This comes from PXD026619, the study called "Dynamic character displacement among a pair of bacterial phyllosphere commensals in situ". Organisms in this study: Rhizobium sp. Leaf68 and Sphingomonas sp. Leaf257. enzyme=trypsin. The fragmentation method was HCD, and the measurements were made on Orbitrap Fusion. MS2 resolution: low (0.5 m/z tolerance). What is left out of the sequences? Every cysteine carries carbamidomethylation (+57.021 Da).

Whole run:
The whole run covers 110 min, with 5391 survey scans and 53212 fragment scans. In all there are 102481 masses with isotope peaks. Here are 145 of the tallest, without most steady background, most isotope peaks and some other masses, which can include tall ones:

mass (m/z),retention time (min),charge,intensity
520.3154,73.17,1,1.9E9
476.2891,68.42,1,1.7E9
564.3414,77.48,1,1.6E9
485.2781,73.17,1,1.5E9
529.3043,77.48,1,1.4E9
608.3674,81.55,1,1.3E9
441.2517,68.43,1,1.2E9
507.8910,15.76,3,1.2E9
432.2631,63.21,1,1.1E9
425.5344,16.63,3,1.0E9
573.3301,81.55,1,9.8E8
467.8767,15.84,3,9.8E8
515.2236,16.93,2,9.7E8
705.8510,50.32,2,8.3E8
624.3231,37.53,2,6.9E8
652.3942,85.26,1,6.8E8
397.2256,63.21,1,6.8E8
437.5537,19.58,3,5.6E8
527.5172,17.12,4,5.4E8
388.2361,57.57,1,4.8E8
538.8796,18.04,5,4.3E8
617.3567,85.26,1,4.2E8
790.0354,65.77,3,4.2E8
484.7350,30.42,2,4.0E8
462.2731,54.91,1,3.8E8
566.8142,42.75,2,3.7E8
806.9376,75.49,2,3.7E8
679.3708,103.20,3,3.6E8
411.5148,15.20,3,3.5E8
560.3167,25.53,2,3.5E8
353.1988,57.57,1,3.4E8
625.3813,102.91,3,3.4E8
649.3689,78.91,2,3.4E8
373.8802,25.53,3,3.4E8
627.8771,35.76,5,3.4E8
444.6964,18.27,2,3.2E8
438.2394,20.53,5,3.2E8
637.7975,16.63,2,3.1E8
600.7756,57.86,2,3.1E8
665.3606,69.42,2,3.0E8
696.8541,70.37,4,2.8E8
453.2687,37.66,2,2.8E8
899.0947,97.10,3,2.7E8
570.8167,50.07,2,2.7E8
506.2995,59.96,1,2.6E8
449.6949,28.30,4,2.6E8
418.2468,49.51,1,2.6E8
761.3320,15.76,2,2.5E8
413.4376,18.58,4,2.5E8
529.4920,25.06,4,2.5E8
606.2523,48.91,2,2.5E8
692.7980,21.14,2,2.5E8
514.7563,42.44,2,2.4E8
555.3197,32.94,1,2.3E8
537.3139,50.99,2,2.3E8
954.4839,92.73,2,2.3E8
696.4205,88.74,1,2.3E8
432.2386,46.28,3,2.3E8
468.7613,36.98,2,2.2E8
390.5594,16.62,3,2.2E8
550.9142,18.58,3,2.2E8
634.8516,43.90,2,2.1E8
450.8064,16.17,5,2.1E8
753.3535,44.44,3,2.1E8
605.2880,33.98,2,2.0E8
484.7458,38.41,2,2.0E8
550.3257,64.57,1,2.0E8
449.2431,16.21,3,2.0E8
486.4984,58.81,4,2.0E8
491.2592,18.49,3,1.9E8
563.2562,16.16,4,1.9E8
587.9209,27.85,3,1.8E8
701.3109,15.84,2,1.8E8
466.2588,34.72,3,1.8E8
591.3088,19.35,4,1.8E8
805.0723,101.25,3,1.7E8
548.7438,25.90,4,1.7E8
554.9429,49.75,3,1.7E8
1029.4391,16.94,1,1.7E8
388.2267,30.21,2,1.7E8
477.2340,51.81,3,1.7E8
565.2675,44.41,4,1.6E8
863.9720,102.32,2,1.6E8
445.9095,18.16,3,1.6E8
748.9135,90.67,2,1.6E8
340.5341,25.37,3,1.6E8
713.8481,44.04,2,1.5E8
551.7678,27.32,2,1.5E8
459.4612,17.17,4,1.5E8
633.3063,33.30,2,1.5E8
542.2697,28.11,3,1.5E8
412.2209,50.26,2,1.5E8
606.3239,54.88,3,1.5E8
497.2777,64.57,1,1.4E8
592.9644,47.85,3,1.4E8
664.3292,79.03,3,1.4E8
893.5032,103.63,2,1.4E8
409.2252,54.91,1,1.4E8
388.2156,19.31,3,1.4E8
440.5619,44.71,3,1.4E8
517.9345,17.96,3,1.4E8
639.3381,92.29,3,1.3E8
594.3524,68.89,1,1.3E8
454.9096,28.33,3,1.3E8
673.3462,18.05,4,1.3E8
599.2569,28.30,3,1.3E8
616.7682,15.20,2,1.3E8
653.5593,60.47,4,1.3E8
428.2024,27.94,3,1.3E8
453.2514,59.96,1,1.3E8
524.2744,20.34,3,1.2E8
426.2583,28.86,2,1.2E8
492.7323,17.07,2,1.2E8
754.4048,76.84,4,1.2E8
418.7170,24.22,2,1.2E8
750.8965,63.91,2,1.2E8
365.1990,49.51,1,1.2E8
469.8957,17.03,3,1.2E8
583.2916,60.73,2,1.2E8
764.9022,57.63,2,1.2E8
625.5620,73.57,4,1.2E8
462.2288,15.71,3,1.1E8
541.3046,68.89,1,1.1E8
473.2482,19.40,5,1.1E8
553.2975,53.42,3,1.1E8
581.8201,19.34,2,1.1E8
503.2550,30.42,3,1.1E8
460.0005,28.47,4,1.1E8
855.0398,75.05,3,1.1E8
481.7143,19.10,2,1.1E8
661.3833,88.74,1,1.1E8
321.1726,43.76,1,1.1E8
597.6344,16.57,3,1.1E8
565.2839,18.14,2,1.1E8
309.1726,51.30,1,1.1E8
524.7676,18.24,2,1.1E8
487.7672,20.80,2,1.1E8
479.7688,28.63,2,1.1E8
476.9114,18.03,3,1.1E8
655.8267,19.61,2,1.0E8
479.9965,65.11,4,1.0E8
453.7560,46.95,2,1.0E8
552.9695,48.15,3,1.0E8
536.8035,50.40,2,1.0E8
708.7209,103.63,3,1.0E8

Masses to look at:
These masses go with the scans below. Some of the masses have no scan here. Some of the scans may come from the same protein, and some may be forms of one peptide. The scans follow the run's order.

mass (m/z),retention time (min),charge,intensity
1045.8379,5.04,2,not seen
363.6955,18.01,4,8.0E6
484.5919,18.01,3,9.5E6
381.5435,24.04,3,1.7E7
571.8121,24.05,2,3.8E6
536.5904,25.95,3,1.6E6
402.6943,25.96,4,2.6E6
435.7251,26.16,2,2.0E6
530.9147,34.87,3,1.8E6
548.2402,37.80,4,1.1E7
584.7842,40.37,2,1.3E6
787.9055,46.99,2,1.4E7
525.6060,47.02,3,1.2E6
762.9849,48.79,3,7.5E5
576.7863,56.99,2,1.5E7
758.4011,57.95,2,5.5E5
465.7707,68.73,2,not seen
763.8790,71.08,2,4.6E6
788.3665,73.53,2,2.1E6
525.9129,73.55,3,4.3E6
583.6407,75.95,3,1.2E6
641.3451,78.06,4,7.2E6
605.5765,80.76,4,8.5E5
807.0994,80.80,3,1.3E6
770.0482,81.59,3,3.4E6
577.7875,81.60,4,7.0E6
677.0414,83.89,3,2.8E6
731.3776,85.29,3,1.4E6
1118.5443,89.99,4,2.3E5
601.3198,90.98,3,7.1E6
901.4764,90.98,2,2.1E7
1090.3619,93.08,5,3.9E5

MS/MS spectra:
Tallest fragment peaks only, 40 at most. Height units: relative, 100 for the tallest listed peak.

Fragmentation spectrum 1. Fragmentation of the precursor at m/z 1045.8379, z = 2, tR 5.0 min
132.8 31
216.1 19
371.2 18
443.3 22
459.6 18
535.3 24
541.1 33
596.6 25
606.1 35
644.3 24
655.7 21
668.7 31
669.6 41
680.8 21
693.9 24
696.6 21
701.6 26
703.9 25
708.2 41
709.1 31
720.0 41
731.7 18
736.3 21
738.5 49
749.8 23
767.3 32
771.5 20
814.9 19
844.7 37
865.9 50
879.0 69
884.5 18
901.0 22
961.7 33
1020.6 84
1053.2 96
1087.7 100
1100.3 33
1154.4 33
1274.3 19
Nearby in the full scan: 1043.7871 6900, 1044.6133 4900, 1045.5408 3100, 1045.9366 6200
Proposed peptide: unassigned

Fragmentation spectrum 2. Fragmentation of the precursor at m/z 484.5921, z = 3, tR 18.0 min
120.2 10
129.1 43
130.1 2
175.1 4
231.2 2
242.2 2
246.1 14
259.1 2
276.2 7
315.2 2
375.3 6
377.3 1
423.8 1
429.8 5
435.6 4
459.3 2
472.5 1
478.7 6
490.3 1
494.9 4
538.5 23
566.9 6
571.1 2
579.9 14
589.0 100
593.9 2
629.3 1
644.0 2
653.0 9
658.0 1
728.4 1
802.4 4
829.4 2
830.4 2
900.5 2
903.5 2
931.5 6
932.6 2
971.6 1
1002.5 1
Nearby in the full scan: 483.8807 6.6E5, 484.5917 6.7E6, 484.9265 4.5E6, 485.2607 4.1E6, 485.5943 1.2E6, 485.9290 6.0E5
Proposed peptide: FKTSAATVRDEAR
Confidence in the match: 99%
Assigned peaks:
* 120.2 = immonium F
* 175.1 = y1
* 246.1 = y2
* 259.1 = b2-NH3
* 276.2 = b2
* 375.3 = y3
* 435.6 = y12+++
* 478.7 = precursor-H2O+++
* 494.9 = y9++
* 538.5 = y10++
* 579.9 = y11-H2O++
* 589.0 = y11++
* 644.0 = y12-H2O++
* 653.0 = y12++
* 829.4 = y7-NH3
* 900.5 = y8-NH3

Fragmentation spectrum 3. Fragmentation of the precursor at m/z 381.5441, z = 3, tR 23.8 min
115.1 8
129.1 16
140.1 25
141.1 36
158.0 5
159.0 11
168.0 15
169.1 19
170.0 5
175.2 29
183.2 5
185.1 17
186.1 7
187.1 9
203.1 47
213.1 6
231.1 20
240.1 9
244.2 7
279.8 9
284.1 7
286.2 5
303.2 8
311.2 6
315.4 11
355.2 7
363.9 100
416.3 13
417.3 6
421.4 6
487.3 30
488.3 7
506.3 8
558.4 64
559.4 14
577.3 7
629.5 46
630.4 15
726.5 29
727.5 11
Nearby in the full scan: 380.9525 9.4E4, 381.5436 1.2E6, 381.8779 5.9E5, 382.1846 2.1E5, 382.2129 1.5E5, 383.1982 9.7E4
Proposed peptide: TEADPAAALKR
Confidence in the match: 50%
Other possibilities: TEADPAAAIKR, 50%
Leucine and isoleucine cannot be told apart here.
Assigned peaks for the leading candidate:
* 158.0 = y1-NH3
* 175.2 = y1
* 187.1 = y5+++
* 203.1 = a2
* 213.1 = b2-H2O
* 231.1 = b2
* 244.2 = y4++
* 279.8 = y5++
* 286.2 = y2-NH3
* 303.2 = y2
* 315.4 = y6++
* 363.9 = y7++
* 416.3 = y3
* 421.4 = y8++
* 487.3 = y4
* 488.3 = y4 iso1
* 558.4 = y5
* 559.4 = y5 iso1
* 629.5 = y6
* 630.4 = y6 iso1
* 726.5 = y7
* 727.5 = y7 iso1

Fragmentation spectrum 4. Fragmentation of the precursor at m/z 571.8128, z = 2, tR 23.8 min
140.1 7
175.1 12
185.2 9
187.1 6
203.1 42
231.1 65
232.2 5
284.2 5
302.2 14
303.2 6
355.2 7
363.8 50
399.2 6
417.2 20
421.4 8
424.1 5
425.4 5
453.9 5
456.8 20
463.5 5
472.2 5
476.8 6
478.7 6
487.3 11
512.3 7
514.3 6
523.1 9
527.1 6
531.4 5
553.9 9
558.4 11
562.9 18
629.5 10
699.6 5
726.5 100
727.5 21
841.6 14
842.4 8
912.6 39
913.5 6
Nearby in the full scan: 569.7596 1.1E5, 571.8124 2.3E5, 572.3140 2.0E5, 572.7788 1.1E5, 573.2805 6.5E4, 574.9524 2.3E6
Proposed peptide: TEADPAAALKR
Confidence in the match: 50%
Other possibilities: TEADPAAAIKR, 50%
Leucine and isoleucine cannot be told apart here.
Assigned peaks for the leading candidate:
* 175.1 = y1
* 203.1 = a2
* 231.1 = b2
* 284.2 = b3-H2O
* 302.2 = b3
* 303.2 = y2
* 363.8 = y7++
* 399.2 = b4-H2O
* 417.2 = b4
* 421.4 = y8++
* 456.8 = y9++
* 487.3 = y4
* 512.3 = y10-H2O++
* 514.3 = b5
* 558.4 = y5
* 562.9 = precursor-H2O++
* 629.5 = y6
* 726.5 = y7
* 727.5 = y7 iso1
* 841.6 = y8
* 842.4 = y8 iso1
* 912.6 = y9
* 913.5 = y9 iso1

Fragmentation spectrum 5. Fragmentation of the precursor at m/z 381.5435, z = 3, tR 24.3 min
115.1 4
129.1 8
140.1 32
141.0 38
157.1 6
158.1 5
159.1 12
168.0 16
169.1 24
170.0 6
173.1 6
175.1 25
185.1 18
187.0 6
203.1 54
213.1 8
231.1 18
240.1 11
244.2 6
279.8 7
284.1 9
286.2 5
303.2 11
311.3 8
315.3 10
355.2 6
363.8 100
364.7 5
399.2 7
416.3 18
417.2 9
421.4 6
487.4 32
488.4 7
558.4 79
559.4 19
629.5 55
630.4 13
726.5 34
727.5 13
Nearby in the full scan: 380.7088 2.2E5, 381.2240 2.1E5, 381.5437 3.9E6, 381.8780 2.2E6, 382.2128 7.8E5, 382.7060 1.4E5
Proposed peptide: TEADPAAALKR
Confidence in the match: 50%
Other possibilities: TEADPAAAIKR, 50%
Leucine and isoleucine cannot be told apart here.
Assigned peaks for the leading candidate:
* 157.1 = y1-H2O
* 175.1 = y1
* 203.1 = a2
* 213.1 = b2-H2O
* 231.1 = b2
* 244.2 = y4++
* 279.8 = y5++
* 284.1 = b3-H2O or b6-H2O++
* 286.2 = y2-NH3
* 303.2 = y2
* 315.3 = y6++
* 363.8 = y7++
* 416.3 = y3
* 421.4 = y8++
* 487.4 = y4
* 488.4 = y4 iso1
* 558.4 = y5
* 559.4 = y5 iso1
* 629.5 = y6
* 630.4 = y6 iso1
* 726.5 = y7
* 727.5 = y7 iso1

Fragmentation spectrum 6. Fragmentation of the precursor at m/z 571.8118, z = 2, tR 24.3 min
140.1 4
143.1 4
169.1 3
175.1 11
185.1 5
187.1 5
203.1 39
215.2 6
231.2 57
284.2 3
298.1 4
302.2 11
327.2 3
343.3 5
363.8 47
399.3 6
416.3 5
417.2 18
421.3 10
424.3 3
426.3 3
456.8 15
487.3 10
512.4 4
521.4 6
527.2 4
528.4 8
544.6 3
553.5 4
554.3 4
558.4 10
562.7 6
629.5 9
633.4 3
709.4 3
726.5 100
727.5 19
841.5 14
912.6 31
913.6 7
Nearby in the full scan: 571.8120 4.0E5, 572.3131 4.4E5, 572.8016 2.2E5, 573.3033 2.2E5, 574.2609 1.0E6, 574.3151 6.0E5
Proposed peptide: TEADPAAALKR
Confidence in the match: 50%
Other possibilities: TEADPAAAIKR, 50%
Leucine and isoleucine cannot be told apart here.
Assigned peaks for the leading candidate:
* 175.1 = y1
* 203.1 = a2
* 231.2 = b2
* 284.2 = b3-H2O
* 302.2 = b3
* 363.8 = y7++
* 416.3 = y3
* 417.2 = b4
* 421.3 = y8++
* 456.8 = y9++
* 487.3 = y4
* 521.4 = y10++
* 558.4 = y5
* 629.5 = y6
* 726.5 = y7
* 727.5 = y7 iso1
* 841.5 = y8
* 912.6 = y9
* 913.6 = y9 iso1

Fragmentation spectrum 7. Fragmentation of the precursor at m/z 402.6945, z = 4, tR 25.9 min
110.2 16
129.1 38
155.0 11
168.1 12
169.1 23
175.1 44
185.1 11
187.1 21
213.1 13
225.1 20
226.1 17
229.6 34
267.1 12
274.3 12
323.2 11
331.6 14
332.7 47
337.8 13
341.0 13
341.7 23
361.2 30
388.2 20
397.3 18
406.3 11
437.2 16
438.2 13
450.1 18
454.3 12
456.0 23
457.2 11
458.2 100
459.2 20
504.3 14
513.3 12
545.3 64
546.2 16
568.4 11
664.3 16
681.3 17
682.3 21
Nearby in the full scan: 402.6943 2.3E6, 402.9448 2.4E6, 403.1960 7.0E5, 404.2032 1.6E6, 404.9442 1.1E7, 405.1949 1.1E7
Proposed peptide: QGGPDKDVEHSPWR
Confidence in the match: 99%
Assigned peaks:
* 175.1 = y1
* 225.1 = b3-H2O
* 229.6 = y3++
* 361.2 = y2
* 406.3 = y6++
* 456.0 = y7++ or y11+++
* 458.2 = y3
* 459.2 = y3 iso1
* 513.3 = y8++
* 545.3 = y4
* 546.2 = y4 iso1
* 664.3 = y5-H2O
* 682.3 = y5

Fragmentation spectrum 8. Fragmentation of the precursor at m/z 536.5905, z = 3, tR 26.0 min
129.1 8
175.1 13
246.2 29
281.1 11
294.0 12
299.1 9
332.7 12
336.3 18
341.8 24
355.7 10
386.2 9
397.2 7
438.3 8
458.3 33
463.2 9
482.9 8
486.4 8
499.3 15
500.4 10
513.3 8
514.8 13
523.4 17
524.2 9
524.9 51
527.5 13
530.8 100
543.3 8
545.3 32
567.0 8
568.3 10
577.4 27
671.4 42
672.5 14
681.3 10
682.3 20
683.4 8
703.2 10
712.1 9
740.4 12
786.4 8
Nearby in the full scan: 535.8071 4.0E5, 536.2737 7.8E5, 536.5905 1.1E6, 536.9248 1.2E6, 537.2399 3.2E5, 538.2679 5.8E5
Same neutral mass as scan 7, in a different charge state and at about the same time. Recurring here: that scan's y1, y3, y4, y5 and y8++.
Proposed peptide: QGGPDKDVEHSPWR
Confidence in the match: 99%
Assigned peaks:
* 175.1 = y1
* 438.3 = b5-NH3
* 458.3 = y3
* 513.3 = y8++
* 523.4 = b10-H2O++
* 530.8 = precursor-H2O+++
* 545.3 = y4
* 567.0 = b11-H2O++
* 577.4 = y9++
* 682.3 = y5
* 712.1 = y12++
* 740.4 = y13++

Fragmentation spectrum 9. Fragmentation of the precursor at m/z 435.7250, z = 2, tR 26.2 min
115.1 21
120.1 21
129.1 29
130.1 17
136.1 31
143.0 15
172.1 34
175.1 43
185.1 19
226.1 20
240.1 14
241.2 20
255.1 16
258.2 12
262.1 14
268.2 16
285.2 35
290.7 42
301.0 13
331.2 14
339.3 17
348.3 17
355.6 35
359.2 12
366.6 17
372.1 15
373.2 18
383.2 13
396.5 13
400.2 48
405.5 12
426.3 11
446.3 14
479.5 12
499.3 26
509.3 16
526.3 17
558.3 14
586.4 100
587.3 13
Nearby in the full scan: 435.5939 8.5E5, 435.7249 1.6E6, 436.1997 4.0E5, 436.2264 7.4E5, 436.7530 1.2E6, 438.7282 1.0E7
Proposed peptide: no reliable match

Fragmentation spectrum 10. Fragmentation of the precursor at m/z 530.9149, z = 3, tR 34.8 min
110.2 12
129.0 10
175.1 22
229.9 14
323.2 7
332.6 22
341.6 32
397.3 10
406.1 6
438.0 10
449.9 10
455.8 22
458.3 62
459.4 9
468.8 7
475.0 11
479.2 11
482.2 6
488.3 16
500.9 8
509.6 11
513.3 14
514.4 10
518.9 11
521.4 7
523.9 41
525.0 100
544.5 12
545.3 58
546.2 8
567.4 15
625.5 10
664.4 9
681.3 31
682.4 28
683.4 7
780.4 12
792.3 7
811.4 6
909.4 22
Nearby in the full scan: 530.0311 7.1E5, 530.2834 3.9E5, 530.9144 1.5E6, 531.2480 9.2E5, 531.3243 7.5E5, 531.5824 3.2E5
Compared with scan 7, the neutral mass is about 17.03 Da lighter. The peaks in common include that scan's y1, y3, y3++, y4, y5, y6++ and y8++.
Proposed peptide: [-17.0265]-QGGPDKDVEHSPWR
Confidence in the match: 99%
Assigned peaks:
* 110.2 = immonium H
* 175.1 = y1
* 229.9 = y3++
* 323.2 = b4
* 341.6 = b7++ or y5++
* 406.1 = y6++
* 458.3 = y3
* 459.4 = y3 iso1
* 475.0 = y12+++
* 513.3 = y8++
* 523.9 = b10++
* 525.0 = precursor-H2O+++
* 545.3 = y4
* 546.2 = y4 iso1
* 567.4 = b11++
* 664.4 = y5-H2O
* 681.3 = b7
* 682.4 = y5
* 780.4 = b8
* 811.4 = y6
* 909.4 = b9

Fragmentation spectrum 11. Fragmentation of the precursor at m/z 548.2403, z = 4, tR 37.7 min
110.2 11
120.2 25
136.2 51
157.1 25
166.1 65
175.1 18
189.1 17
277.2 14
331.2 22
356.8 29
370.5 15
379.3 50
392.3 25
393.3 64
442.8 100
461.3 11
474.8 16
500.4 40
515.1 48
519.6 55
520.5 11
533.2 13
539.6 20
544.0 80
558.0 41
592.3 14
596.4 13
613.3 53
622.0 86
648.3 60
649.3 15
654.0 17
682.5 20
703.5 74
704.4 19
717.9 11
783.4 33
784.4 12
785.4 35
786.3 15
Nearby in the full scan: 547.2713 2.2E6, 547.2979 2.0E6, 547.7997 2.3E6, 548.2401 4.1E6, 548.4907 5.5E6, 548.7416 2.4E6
Proposed peptide: [+43.0058]-DRAFDHYQDDGAFYDRR
Confidence in the match: 60%
Assigned peaks:
* 110.2 = immonium H
* 120.2 = immonium F
* 136.2 = immonium Y
* 157.1 = y1-H2O
* 166.1 = y2++
* 175.1 = y1
* 331.2 = y2
* 393.3 = b6++
* 442.8 = y7++
* 474.8 = b7++
* 500.4 = y8++
* 533.2 = b4
* 544.0 = precursor-H2O++++
* 558.0 = y9++
* 592.3 = y4-NH3
* 596.4 = b9++
* 622.0 = y10++
* 648.3 = b5
* 649.3 = b5 iso1
* 654.0 = b10++
* 682.5 = b11++
* 703.5 = y11++
* 717.9 = b12++
* 785.4 = b6
* 786.3 = b6 iso1

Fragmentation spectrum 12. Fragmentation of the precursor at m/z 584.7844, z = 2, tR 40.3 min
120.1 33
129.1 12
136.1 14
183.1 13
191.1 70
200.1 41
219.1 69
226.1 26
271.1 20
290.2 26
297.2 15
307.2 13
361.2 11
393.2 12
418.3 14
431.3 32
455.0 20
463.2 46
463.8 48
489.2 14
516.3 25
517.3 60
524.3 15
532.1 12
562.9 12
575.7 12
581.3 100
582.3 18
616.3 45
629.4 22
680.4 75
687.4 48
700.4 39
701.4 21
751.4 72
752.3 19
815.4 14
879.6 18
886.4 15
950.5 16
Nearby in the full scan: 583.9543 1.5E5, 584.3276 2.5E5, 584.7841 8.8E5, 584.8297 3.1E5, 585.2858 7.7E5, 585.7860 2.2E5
Proposed peptide: AFAQAVGMM[+15.9949]AR
Confidence in the match: 90%
Other possibilities: AFAQAVGM[+15.9949]MAR, 10%
These differ only in where the modification sits.
Assigned peaks for the leading candidate:
* 120.1 = immonium F
* 191.1 = a2
* 219.1 = b2
* 290.2 = b3
* 393.2 = y3
* 418.3 = b4
* 489.2 = b5
* 524.3 = y4
* 575.7 = precursor-H2O++
* 581.3 = y5
* 582.3 = y5 iso1
* 680.4 = y6
* 751.4 = y7
* 752.3 = y7 iso1
* 879.6 = y8
* 950.5 = y9

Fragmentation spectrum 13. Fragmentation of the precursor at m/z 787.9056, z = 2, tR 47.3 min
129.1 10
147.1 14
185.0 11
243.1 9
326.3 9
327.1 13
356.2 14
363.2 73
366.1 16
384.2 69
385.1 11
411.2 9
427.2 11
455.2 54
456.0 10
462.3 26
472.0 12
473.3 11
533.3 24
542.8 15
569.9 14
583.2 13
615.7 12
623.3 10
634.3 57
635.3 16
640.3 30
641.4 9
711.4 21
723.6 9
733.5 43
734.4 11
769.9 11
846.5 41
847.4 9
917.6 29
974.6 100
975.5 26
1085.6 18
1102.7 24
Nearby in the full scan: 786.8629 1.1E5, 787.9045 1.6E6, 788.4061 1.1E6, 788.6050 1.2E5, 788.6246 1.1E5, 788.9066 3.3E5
Proposed peptide: ETGGGAQGALVTAVSEK
Confidence in the match: 99%
Assigned peaks:
* 129.1 = y1-H2O
* 147.1 = y1
* 327.1 = b4-H2O
* 363.2 = y3
* 384.2 = b5-H2O
* 385.1 = b5-H2O iso1
* 455.2 = b6-H2O
* 456.0 = b6-H2O iso1
* 462.3 = y4
* 473.3 = b6
* 533.3 = y5
* 583.2 = b7-H2O
* 634.3 = y6
* 635.3 = y6 iso1
* 640.3 = b8-H2O
* 641.4 = b8-H2O iso1
* 711.4 = b9-H2O
* 723.6 = y16++
* 733.5 = y7
* 734.4 = y7 iso1
* 846.5 = y8
* 847.4 = y8 iso1
* 917.6 = y9
* 974.6 = y10
* 975.5 = y10 iso1
* 1085.6 = y11-NH3
* 1102.7 = y11

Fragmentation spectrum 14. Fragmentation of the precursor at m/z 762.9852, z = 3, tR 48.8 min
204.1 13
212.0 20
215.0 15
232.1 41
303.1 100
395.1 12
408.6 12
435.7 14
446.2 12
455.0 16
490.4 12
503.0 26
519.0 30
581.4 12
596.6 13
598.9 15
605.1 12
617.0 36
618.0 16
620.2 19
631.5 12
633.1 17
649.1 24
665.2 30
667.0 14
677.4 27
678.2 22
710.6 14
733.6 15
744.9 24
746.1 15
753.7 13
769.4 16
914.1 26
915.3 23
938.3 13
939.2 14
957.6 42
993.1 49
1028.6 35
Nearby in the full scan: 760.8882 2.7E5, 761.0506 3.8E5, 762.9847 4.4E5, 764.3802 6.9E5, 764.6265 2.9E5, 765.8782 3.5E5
Proposed peptide: ACAASCEALGGMEDCVAACRK
Confidence in the match: 99%
Assigned peaks:
* 204.1 = a2
* 232.1 = b2
* 303.1 = y2 or b3
* 490.4 = y8++
* 581.4 = b12-H2O++
* 605.1 = y5
* 620.2 = y10++
* 649.1 = y11++
* 677.4 = y12++
* 769.4 = y14++
* 914.1 = y16++
* 957.6 = y17++
* 993.1 = y18++ or b19++
* 1028.6 = y19++

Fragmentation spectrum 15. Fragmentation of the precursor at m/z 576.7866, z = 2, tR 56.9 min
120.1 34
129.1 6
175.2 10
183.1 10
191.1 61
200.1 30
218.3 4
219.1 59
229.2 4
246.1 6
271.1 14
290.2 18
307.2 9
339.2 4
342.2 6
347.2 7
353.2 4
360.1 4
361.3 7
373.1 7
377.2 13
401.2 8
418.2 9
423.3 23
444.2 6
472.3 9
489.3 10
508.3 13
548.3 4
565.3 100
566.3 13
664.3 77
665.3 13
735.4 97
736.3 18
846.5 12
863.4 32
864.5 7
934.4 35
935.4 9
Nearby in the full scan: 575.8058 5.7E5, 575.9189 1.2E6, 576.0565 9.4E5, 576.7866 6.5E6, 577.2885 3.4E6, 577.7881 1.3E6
Compared with scan 12, this peptide measures about 16.00 Da lighter. Recurring here: scan 12's b2, b3, b4 and b5. Shifted by that mass: scan 12's y3 to 377.2, y4 to 508.3, y5 to 565.3, y6 to 664.3, y7 to 735.4.
Proposed peptide: AFAQAVGMMAR
Confidence in the match: 99%
Assigned peaks:
* 120.1 = immonium F
* 175.2 = y1
* 191.1 = a2
* 219.1 = b2
* 229.2 = y2-NH3
* 246.1 = y2
* 290.2 = b3
* 360.1 = y3-NH3
* 377.2 = y3
* 401.2 = b4-NH3
* 418.2 = b4
* 472.3 = b5-NH3
* 489.3 = b5
* 508.3 = y4
* 548.3 = y5-NH3
* 565.3 = y5
* 566.3 = y5 iso1
* 664.3 = y6
* 665.3 = y6 iso1
* 735.4 = y7
* 736.3 = y7 iso1
* 846.5 = y8-NH3
* 863.4 = y8
* 864.5 = y8 iso1
* 934.4 = y9
* 935.4 = y9 iso1

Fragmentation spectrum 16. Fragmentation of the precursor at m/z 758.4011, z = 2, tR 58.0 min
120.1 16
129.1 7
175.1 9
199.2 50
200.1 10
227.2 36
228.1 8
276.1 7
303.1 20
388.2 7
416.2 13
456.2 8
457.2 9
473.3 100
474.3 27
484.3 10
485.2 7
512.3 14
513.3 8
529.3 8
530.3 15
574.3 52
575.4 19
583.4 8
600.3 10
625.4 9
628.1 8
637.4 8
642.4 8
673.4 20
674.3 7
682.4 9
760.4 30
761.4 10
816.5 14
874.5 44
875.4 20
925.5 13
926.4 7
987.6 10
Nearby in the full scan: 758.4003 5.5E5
Proposed peptide: IIMGNLNSVTPGSGR
Confidence in the match: 99%
Assigned peaks:
* 175.1 = y1
* 199.2 = a2
* 227.2 = b2
* 456.2 = y5-NH3
* 473.3 = y5
* 474.3 = y5 iso1
* 512.3 = b5-NH3
* 529.3 = b5
* 574.3 = y6
* 575.4 = y6 iso1
* 625.4 = b6-NH3
* 642.4 = b6
* 673.4 = y7
* 674.3 = y7 iso1
* 760.4 = y8
* 761.4 = y8 iso1
* 874.5 = y9
* 875.4 = y9 iso1
* 925.5 = b9-NH3
* 926.4 = b9-NH3 iso1
* 987.6 = y10

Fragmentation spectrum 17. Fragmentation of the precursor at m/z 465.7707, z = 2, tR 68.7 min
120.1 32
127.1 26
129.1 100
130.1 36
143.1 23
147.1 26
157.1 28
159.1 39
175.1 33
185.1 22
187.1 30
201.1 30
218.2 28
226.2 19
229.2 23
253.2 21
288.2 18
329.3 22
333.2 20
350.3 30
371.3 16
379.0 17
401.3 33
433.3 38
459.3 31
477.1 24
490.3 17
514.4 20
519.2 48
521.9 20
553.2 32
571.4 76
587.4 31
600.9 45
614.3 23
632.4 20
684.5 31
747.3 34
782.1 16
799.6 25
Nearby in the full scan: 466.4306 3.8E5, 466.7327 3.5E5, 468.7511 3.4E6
Proposed peptide: unidentified

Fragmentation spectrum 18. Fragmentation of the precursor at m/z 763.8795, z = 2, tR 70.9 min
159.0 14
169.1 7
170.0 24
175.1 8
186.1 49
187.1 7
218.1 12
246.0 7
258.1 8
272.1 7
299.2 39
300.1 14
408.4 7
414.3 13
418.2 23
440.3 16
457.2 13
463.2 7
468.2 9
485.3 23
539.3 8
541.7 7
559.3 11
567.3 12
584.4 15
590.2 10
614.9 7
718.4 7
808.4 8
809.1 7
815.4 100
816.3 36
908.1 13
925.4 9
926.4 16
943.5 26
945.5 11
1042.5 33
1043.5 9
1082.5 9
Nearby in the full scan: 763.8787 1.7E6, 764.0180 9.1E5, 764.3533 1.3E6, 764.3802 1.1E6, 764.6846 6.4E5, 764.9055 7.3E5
Proposed peptide: ANLWVQPQGDWGR
Confidence in the match: 99%
Assigned peaks:
* 159.0 = immonium W
* 169.1 = b2-NH3
* 175.1 = y1
* 186.1 = b2
* 299.2 = b3
* 408.4 = y7++
* 418.2 = y3
* 457.2 = a4
* 463.2 = y8-H2O++
* 468.2 = b4-NH3
* 485.3 = b4
* 567.3 = b5-NH3
* 584.4 = b5
* 590.2 = y5
* 614.9 = y10++
* 718.4 = y6
* 815.4 = y7
* 816.3 = y7 iso1
* 925.4 = y8-H2O
* 926.4 = y8-NH3
* 943.5 = y8
* 1042.5 = y9
* 1043.5 = y9 iso1

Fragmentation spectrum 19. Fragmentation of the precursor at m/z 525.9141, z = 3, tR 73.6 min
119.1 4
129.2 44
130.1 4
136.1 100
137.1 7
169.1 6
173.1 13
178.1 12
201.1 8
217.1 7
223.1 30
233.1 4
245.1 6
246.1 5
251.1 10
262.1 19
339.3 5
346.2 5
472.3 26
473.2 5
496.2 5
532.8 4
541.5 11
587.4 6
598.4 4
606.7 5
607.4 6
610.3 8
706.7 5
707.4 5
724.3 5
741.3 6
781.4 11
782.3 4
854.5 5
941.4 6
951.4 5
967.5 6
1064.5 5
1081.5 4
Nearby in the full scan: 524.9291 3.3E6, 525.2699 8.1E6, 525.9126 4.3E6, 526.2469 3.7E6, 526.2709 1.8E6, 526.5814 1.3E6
Proposed peptide: YSLMNWGHDPLKD
Confidence in the match: 99%
Assigned peaks:
* 136.1 = immonium Y
* 223.1 = a2
* 233.1 = b2-H2O
* 245.1 = y2-NH3
* 251.1 = b2
* 262.1 = y2
* 346.2 = b3-H2O
* 472.3 = y4
* 473.2 = y4 iso1
* 541.5 = y9++
* 587.4 = y5
* 606.7 = y10++
* 724.3 = y6
* 781.4 = y7
* 782.3 = y7 iso1
* 967.5 = y8
* 1064.5 = y9-NH3
* 1081.5 = y9

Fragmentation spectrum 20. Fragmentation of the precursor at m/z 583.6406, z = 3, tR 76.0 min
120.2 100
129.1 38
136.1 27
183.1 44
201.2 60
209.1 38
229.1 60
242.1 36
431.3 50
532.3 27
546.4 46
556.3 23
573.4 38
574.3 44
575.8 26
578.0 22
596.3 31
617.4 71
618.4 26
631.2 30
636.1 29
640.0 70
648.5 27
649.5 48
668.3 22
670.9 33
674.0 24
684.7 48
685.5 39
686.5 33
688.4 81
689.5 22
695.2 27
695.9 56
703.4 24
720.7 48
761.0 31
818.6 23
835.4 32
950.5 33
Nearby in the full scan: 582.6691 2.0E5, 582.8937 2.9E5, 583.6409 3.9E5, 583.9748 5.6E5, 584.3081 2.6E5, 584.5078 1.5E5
Proposed peptide: LDLQESLDFAADGKVK
Confidence in the match: 99%
Assigned peaks:
* 120.2 = immonium F
* 129.1 = y1-H2O
* 201.2 = a2
* 229.1 = b2
* 431.3 = y4
* 532.3 = y10++
* 546.4 = y5
* 575.8 = y11++
* 578.0 = precursor-H2O+++
* 617.4 = y6
* 618.4 = y6 iso1
* 668.3 = b6-H2O
* 688.4 = y7 or b13++
* 761.0 = y14++
* 818.6 = y15++
* 835.4 = y8
* 950.5 = y9

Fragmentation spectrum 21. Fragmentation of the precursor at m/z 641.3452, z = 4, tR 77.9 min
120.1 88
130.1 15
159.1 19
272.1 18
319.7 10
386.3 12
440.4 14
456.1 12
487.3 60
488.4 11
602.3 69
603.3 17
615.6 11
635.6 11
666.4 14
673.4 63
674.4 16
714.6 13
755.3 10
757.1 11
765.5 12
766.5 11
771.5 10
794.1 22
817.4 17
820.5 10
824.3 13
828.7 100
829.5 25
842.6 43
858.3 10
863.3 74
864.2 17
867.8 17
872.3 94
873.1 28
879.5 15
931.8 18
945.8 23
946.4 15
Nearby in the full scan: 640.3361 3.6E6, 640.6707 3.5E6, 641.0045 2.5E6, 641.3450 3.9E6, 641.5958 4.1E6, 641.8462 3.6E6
Proposed peptide: LWRPLVNPPRPTLDSFADTNPR
Confidence in the match: 99%
Assigned peaks:
* 120.1 = immonium F
* 159.1 = immonium W
* 272.1 = y2
* 386.3 = y3
* 440.4 = b7++
* 487.3 = y4
* 488.4 = y4 iso1
* 602.3 = y5
* 603.3 = y5 iso1
* 615.6 = b10++
* 666.4 = b5
* 673.4 = y6
* 674.4 = y6 iso1
* 714.6 = b12++
* 755.3 = y20+++
* 765.5 = b6
* 794.1 = y14++
* 817.4 = y21+++
* 820.5 = y7
* 828.7 = b14++
* 842.6 = y15++
* 872.3 = b15++
* 879.5 = b7
* 945.8 = b16++

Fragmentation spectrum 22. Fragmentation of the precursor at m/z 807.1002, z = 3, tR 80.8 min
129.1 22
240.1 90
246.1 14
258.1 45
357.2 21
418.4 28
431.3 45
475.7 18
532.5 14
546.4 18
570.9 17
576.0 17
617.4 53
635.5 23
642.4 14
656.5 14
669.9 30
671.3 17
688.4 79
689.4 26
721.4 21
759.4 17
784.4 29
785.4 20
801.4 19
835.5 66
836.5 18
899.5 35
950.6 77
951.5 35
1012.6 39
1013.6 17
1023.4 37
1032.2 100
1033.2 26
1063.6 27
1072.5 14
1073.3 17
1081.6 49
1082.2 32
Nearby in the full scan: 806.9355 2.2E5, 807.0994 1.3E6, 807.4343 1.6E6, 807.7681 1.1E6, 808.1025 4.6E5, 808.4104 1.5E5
Relative to scan 20, the neutral mass is about 670.38 Da heavier. Shared peaks include scan 20's y4, y5, y6, y8, y9, y10++ and y11++. Shifted by that mass: scan 20's b2 to 899.5 (b9 here).
Proposed peptide: GSIVGTRLDLQESLDFAADGKVK
Confidence in the match: 99%
Assigned peaks:
* 129.1 = y1-H2O
* 246.1 = y2
* 258.1 = b3
* 357.2 = b4
* 418.4 = y8++
* 431.3 = y4
* 475.7 = y9++
* 532.5 = y10++
* 546.4 = y5
* 570.9 = b11++
* 576.0 = y11++
* 617.4 = y6
* 635.5 = b12++
* 688.4 = y7
* 689.4 = y7 iso1
* 721.4 = y20+++
* 759.4 = y21+++
* 801.4 = precursor-H2O+++
* 835.5 = y8
* 836.5 = y8 iso1
* 899.5 = b9
* 950.6 = y9
* 951.5 = y9 iso1
* 1012.6 = b10
* 1013.6 = b10 iso1
* 1032.2 = y19++
* 1063.6 = y10
* 1081.6 = y20++

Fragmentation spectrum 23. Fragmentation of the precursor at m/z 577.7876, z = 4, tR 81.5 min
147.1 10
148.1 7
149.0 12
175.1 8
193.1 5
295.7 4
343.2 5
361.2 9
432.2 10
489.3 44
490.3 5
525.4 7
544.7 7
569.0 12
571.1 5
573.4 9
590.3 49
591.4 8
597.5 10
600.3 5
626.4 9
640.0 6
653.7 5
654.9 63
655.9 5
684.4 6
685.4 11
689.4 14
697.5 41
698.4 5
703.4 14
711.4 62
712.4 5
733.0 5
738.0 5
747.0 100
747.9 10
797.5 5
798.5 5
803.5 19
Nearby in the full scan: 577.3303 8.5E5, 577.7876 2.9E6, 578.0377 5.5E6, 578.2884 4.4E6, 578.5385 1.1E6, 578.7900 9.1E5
Proposed peptide: DWRPEIHDSDGLALLTGAGER
Confidence in the match: 99%
Assigned peaks:
* 175.1 = y1
* 295.7 = y6++
* 361.2 = y3
* 432.2 = y4
* 489.3 = y5
* 490.3 = y5 iso1
* 525.4 = b8++
* 569.0 = b9++
* 590.3 = y6
* 591.4 = y6 iso1
* 626.4 = b10++
* 654.9 = b11++
* 684.4 = b5
* 685.4 = y7-H2O
* 703.4 = y7
* 711.4 = b12++
* 738.0 = b13-H2O++
* 747.0 = b13++
* 797.5 = b6
* 798.5 = y8-H2O
* 803.5 = b14++

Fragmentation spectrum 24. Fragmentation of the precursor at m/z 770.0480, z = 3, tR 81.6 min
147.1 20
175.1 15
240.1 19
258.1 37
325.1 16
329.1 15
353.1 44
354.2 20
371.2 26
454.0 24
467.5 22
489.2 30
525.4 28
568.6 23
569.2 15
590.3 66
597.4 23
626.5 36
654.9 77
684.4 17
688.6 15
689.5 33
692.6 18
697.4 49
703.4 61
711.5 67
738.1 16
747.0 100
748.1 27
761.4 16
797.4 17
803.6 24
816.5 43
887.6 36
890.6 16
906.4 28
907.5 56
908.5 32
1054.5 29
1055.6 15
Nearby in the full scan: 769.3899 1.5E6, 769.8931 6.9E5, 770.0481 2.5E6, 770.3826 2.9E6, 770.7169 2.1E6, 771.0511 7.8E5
The same neutral mass as scan 23, in a different charge state and at about the same time. Recurring here: that scan's b11++, b12++, b13++, b14++, y1, y5, y6 and y7.
Proposed peptide: DWRPEIHDSDGLALLTGAGER
Confidence in the match: 99%
Assigned peaks:
* 175.1 = y1
* 489.2 = y5
* 525.4 = b8++
* 569.2 = b9++
* 590.3 = y6
* 626.5 = b10++
* 654.9 = b11++
* 684.4 = b5
* 703.4 = y7
* 711.5 = b12++
* 738.1 = b13-H2O++
* 747.0 = b13++
* 797.4 = b6
* 803.6 = b14++
* 816.5 = y8
* 887.6 = y9
* 906.4 = a7

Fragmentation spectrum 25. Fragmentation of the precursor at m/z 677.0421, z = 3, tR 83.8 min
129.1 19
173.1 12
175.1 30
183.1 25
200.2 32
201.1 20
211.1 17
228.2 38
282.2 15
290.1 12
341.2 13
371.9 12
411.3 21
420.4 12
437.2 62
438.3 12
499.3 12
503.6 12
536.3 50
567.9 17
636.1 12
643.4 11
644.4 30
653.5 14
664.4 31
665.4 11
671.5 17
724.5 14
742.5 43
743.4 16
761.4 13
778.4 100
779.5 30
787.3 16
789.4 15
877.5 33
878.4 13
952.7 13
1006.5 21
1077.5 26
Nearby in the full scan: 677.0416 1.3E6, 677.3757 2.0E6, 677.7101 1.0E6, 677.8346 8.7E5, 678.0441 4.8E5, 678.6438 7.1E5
Proposed peptide: VKATVATAPLAEVNQVFDR
Confidence in the match: 99%
Assigned peaks:
* 175.1 = y1
* 200.2 = a2
* 211.1 = b2-NH3
* 228.2 = b2
* 282.2 = b3-NH3
* 290.1 = y2
* 371.9 = b8++
* 411.3 = b9-H2O++
* 420.4 = b9++
* 437.2 = y3
* 438.3 = y3 iso1
* 499.3 = b5
* 536.3 = y4
* 567.9 = b12-H2O++
* 643.4 = a7
* 644.4 = y11++
* 653.5 = b7-H2O
* 664.4 = y5
* 665.4 = y5 iso1
* 724.5 = b8-H2O
* 742.5 = b8
* 743.4 = b8 iso1
* 761.4 = y6-NH3
* 778.4 = y6
* 779.5 = y6 iso1
* 877.5 = y7
* 878.4 = y7 iso1
* 952.7 = b10
* 1006.5 = y8
* 1077.5 = y9

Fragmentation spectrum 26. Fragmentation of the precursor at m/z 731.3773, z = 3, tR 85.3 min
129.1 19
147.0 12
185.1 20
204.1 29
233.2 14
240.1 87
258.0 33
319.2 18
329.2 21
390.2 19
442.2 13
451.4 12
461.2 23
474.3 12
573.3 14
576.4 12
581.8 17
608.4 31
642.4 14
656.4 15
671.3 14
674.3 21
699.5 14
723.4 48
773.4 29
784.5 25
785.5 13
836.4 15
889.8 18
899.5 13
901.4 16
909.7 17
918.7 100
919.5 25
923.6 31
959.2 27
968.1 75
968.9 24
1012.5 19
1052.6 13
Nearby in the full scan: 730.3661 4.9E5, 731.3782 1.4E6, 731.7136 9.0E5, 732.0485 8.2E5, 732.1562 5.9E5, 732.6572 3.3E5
Against scan 22, this peptide measures about 227.17 Da lighter. The peaks in common include scan 22's b3, b9 and b10. Shifted by that mass: scan 22's y4 to 204.1 (y2 here), y5 to 319.2 (y3 here), y6 to 390.2 (y4 here), y7 to 461.2 (y5 here), y8 to 608.4 (y6 here).
Proposed peptide: GSIVGTRLDLQESLDFAADGK
Confidence in the match: 99%
Assigned peaks:
* 129.1 = y1-H2O
* 147.0 = y1
* 204.1 = y2
* 240.1 = b3-H2O
* 258.0 = b3
* 319.2 = y3
* 329.2 = a4
* 390.2 = y4
* 461.2 = y5
* 608.4 = y6
* 671.3 = b7
* 723.4 = y7
* 784.5 = b8
* 785.5 = b8 iso1
* 836.4 = y8
* 889.8 = y16++
* 899.5 = b9
* 909.7 = y17-H2O++
* 918.7 = y17++
* 923.6 = y9
* 959.2 = y18-H2O++
* 968.1 = y18++
* 1012.5 = b10
* 1052.6 = y10

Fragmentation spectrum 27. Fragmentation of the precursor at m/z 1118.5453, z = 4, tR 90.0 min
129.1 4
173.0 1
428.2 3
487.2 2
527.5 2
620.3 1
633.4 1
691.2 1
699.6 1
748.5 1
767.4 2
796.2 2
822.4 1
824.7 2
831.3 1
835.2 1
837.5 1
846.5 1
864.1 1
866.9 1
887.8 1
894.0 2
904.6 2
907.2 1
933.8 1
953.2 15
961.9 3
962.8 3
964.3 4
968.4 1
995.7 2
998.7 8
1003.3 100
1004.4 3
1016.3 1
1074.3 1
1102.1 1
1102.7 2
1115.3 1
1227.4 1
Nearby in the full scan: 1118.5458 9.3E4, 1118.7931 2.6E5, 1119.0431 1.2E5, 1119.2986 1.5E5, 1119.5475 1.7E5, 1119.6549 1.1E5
Proposed peptide: LPFSNPAEFVSDVEFEPVSSASELFVQWNQYADRPIEAR
Confidence in the match: 60%
Assigned peaks:
* 953.2 = b17++

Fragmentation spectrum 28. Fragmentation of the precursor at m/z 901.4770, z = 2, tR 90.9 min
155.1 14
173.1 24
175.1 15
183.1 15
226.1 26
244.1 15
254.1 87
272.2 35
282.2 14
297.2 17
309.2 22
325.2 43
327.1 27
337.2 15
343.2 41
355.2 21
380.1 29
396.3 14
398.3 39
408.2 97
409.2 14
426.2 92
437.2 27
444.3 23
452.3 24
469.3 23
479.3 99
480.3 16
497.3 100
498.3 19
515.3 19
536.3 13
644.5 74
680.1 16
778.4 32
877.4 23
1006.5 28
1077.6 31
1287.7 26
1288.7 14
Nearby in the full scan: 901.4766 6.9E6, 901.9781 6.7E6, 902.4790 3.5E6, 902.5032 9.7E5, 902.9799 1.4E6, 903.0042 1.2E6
Compared with scan 25, the neutral mass is about 227.17 Da lighter. Shared peaks include scan 25's y1, y3, y4, y6, y7, y8, y9 and y11++. Shifted by that mass: scan 25's b5 to 272.2 (b3 here), b8 to 515.3 (b6 here).
Proposed peptide: ATVATAPLAEVNQVFDR
Confidence in the match: 99%
Assigned peaks:
* 155.1 = b2-H2O
* 173.1 = b2
* 175.1 = y1
* 244.1 = a3
* 254.1 = b3-H2O
* 272.2 = b3
* 325.2 = b4-H2O
* 343.2 = b4
* 426.2 = b5-H2O
* 437.2 = y3
* 444.3 = b5
* 497.3 = b6-H2O
* 498.3 = b6-H2O iso1
* 515.3 = b6
* 536.3 = y4
* 644.5 = y11++
* 680.1 = y12++
* 778.4 = y6
* 877.4 = y7
* 1006.5 = y8
* 1077.6 = y9
* 1287.7 = y11
* 1288.7 = y11 iso1

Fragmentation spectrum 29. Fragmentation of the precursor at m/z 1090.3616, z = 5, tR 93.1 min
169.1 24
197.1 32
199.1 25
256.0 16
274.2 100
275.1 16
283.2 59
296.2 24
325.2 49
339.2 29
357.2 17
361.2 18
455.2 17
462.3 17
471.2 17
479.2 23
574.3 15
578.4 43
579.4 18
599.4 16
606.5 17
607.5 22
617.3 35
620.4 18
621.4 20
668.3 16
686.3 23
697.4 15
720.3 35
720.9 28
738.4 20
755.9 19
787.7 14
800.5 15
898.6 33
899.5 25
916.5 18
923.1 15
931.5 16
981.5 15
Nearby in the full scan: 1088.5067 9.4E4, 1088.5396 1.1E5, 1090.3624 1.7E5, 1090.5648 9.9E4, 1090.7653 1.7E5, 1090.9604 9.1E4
Proposed peptide: no confident match

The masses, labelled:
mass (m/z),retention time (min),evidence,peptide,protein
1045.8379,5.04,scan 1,unknown,-
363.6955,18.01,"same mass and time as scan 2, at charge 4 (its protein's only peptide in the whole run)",FKTSAATVRDEAR,chorismate mutase (A0ABU5LMU5) (rests on one peptide)
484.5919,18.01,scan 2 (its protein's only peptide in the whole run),FKTSAATVRDEAR,chorismate mutase (A0ABU5LMU5) (rests on one peptide)
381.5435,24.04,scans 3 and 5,TEADPAAALKR (I or L uncertain),alcohol dehydrogenase (A0A147IVS9)
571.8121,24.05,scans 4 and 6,TEADPAAALKR (I or L uncertain),alcohol dehydrogenase (A0A147IVS9)
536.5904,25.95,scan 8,QGGPDKDVEHSPWR,DUF3140 domain-containing protein (A0A7Y7QSK3)
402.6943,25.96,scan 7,QGGPDKDVEHSPWR,DUF3140 domain-containing protein (A0A7Y7QSK3)
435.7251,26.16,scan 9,unknown,-
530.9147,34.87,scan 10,[-17.0265]-QGGPDKDVEHSPWR,DUF3140 domain-containing protein (A0A7Y7QSK3)
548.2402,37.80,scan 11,[+43.0058]-DRAFDHYQDDGAFYDRR (uncertain),"Glucan biosynthesis protein (A0A7Y7QVL9), if the peptide is right"
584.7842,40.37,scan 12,AFAQAVGMM[+15.9949]AR (site uncertain),alcohol dehydrogenase (A0A147IVS9)
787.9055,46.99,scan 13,ETGGGAQGALVTAVSEK,a variant or close relative of alcohol dehydrogenase (A0A147IVS9)
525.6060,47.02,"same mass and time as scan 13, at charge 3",ETGGGAQGALVTAVSEK,a variant or close relative of alcohol dehydrogenase (A0A147IVS9)
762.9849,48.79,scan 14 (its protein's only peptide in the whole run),ACAASCEALGGMEDCVAACRK,Four-helix bundle copper-binding protein (A0A7Y7UT38) (rests on one peptide)
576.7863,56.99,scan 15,AFAQAVGMMAR,alcohol dehydrogenase (A0A147IVS9)
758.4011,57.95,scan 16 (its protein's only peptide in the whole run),IIMGNLNSVTPGSGR,Lipoprotein-releasing ABC transporter permease subunit (A0ABU5LP27) (rests on one peptide)
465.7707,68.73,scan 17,unknown,-
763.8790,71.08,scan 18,ANLWVQPQGDWGR,Glucan biosynthesis protein (A0A7Y7QVL9)
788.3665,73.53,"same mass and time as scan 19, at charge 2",YSLMNWGHDPLKD,DUF3140 domain-containing protein (A0A7Y7QSK3)
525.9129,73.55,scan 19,YSLMNWGHDPLKD,DUF3140 domain-containing protein (A0A7Y7QSK3)
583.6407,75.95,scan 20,LDLQESLDFAADGKVK,alcohol dehydrogenase (A0A147IVS9)
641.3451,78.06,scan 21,LWRPLVNPPRPTLDSFADTNPR,Glucan biosynthesis protein (A0A7Y7QVL9)
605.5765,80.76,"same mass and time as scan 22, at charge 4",GSIVGTRLDLQESLDFAADGKVK,alcohol dehydrogenase (A0A147IVS9)
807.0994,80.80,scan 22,GSIVGTRLDLQESLDFAADGKVK,alcohol dehydrogenase (A0A147IVS9)
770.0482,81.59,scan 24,DWRPEIHDSDGLALLTGAGER,Glucan biosynthesis protein (A0A7Y7QVL9)
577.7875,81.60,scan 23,DWRPEIHDSDGLALLTGAGER,Glucan biosynthesis protein (A0A7Y7QVL9)
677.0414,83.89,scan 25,VKATVATAPLAEVNQVFDR,alcohol dehydrogenase (A0A147IVS9)
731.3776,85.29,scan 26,GSIVGTRLDLQESLDFAADGK,alcohol dehydrogenase (A0A147IVS9)
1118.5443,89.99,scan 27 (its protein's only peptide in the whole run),LPFSNPAEFVSDVEFEPVSSASELFVQWNQYADRPIEAR (uncertain),"Uncharacterized protein (A0A7Z0DXR6), if the peptide is right (rests on one peptide)"
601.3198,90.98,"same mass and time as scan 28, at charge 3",ATVATAPLAEVNQVFDR,alcohol dehydrogenase (A0A147IVS9)
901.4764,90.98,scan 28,ATVATAPLAEVNQVFDR,alcohol dehydrogenase (A0A147IVS9)
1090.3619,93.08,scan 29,unknown,-

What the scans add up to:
- Scans 3, 4, 5, 6, 12, 13, 15, 20, 22, 25, 26 and 28: 8 peptides of alcohol dehydrogenase (SB4_08500, A0A147IVS9, Sphingomonas sanguinis) or of its close relatives.
- Scans 7, 8, 10 and 19: 2 peptides of DUF3140 domain-containing protein (HKX05_07725, A0A7Y7QSK3, Sphingomonas sanguinis). These scans cover residues 86-112 of its 112 residues.
- Scans 18, 21, 23 and 24: 3 peptides of Glucan biosynthesis protein (HKX05_12210, A0A7Y7QVL9, Sphingomonas sanguinis). These scans cover residues 267-309 and 334-346 of its 506 residues. Scan 11 may belong here too.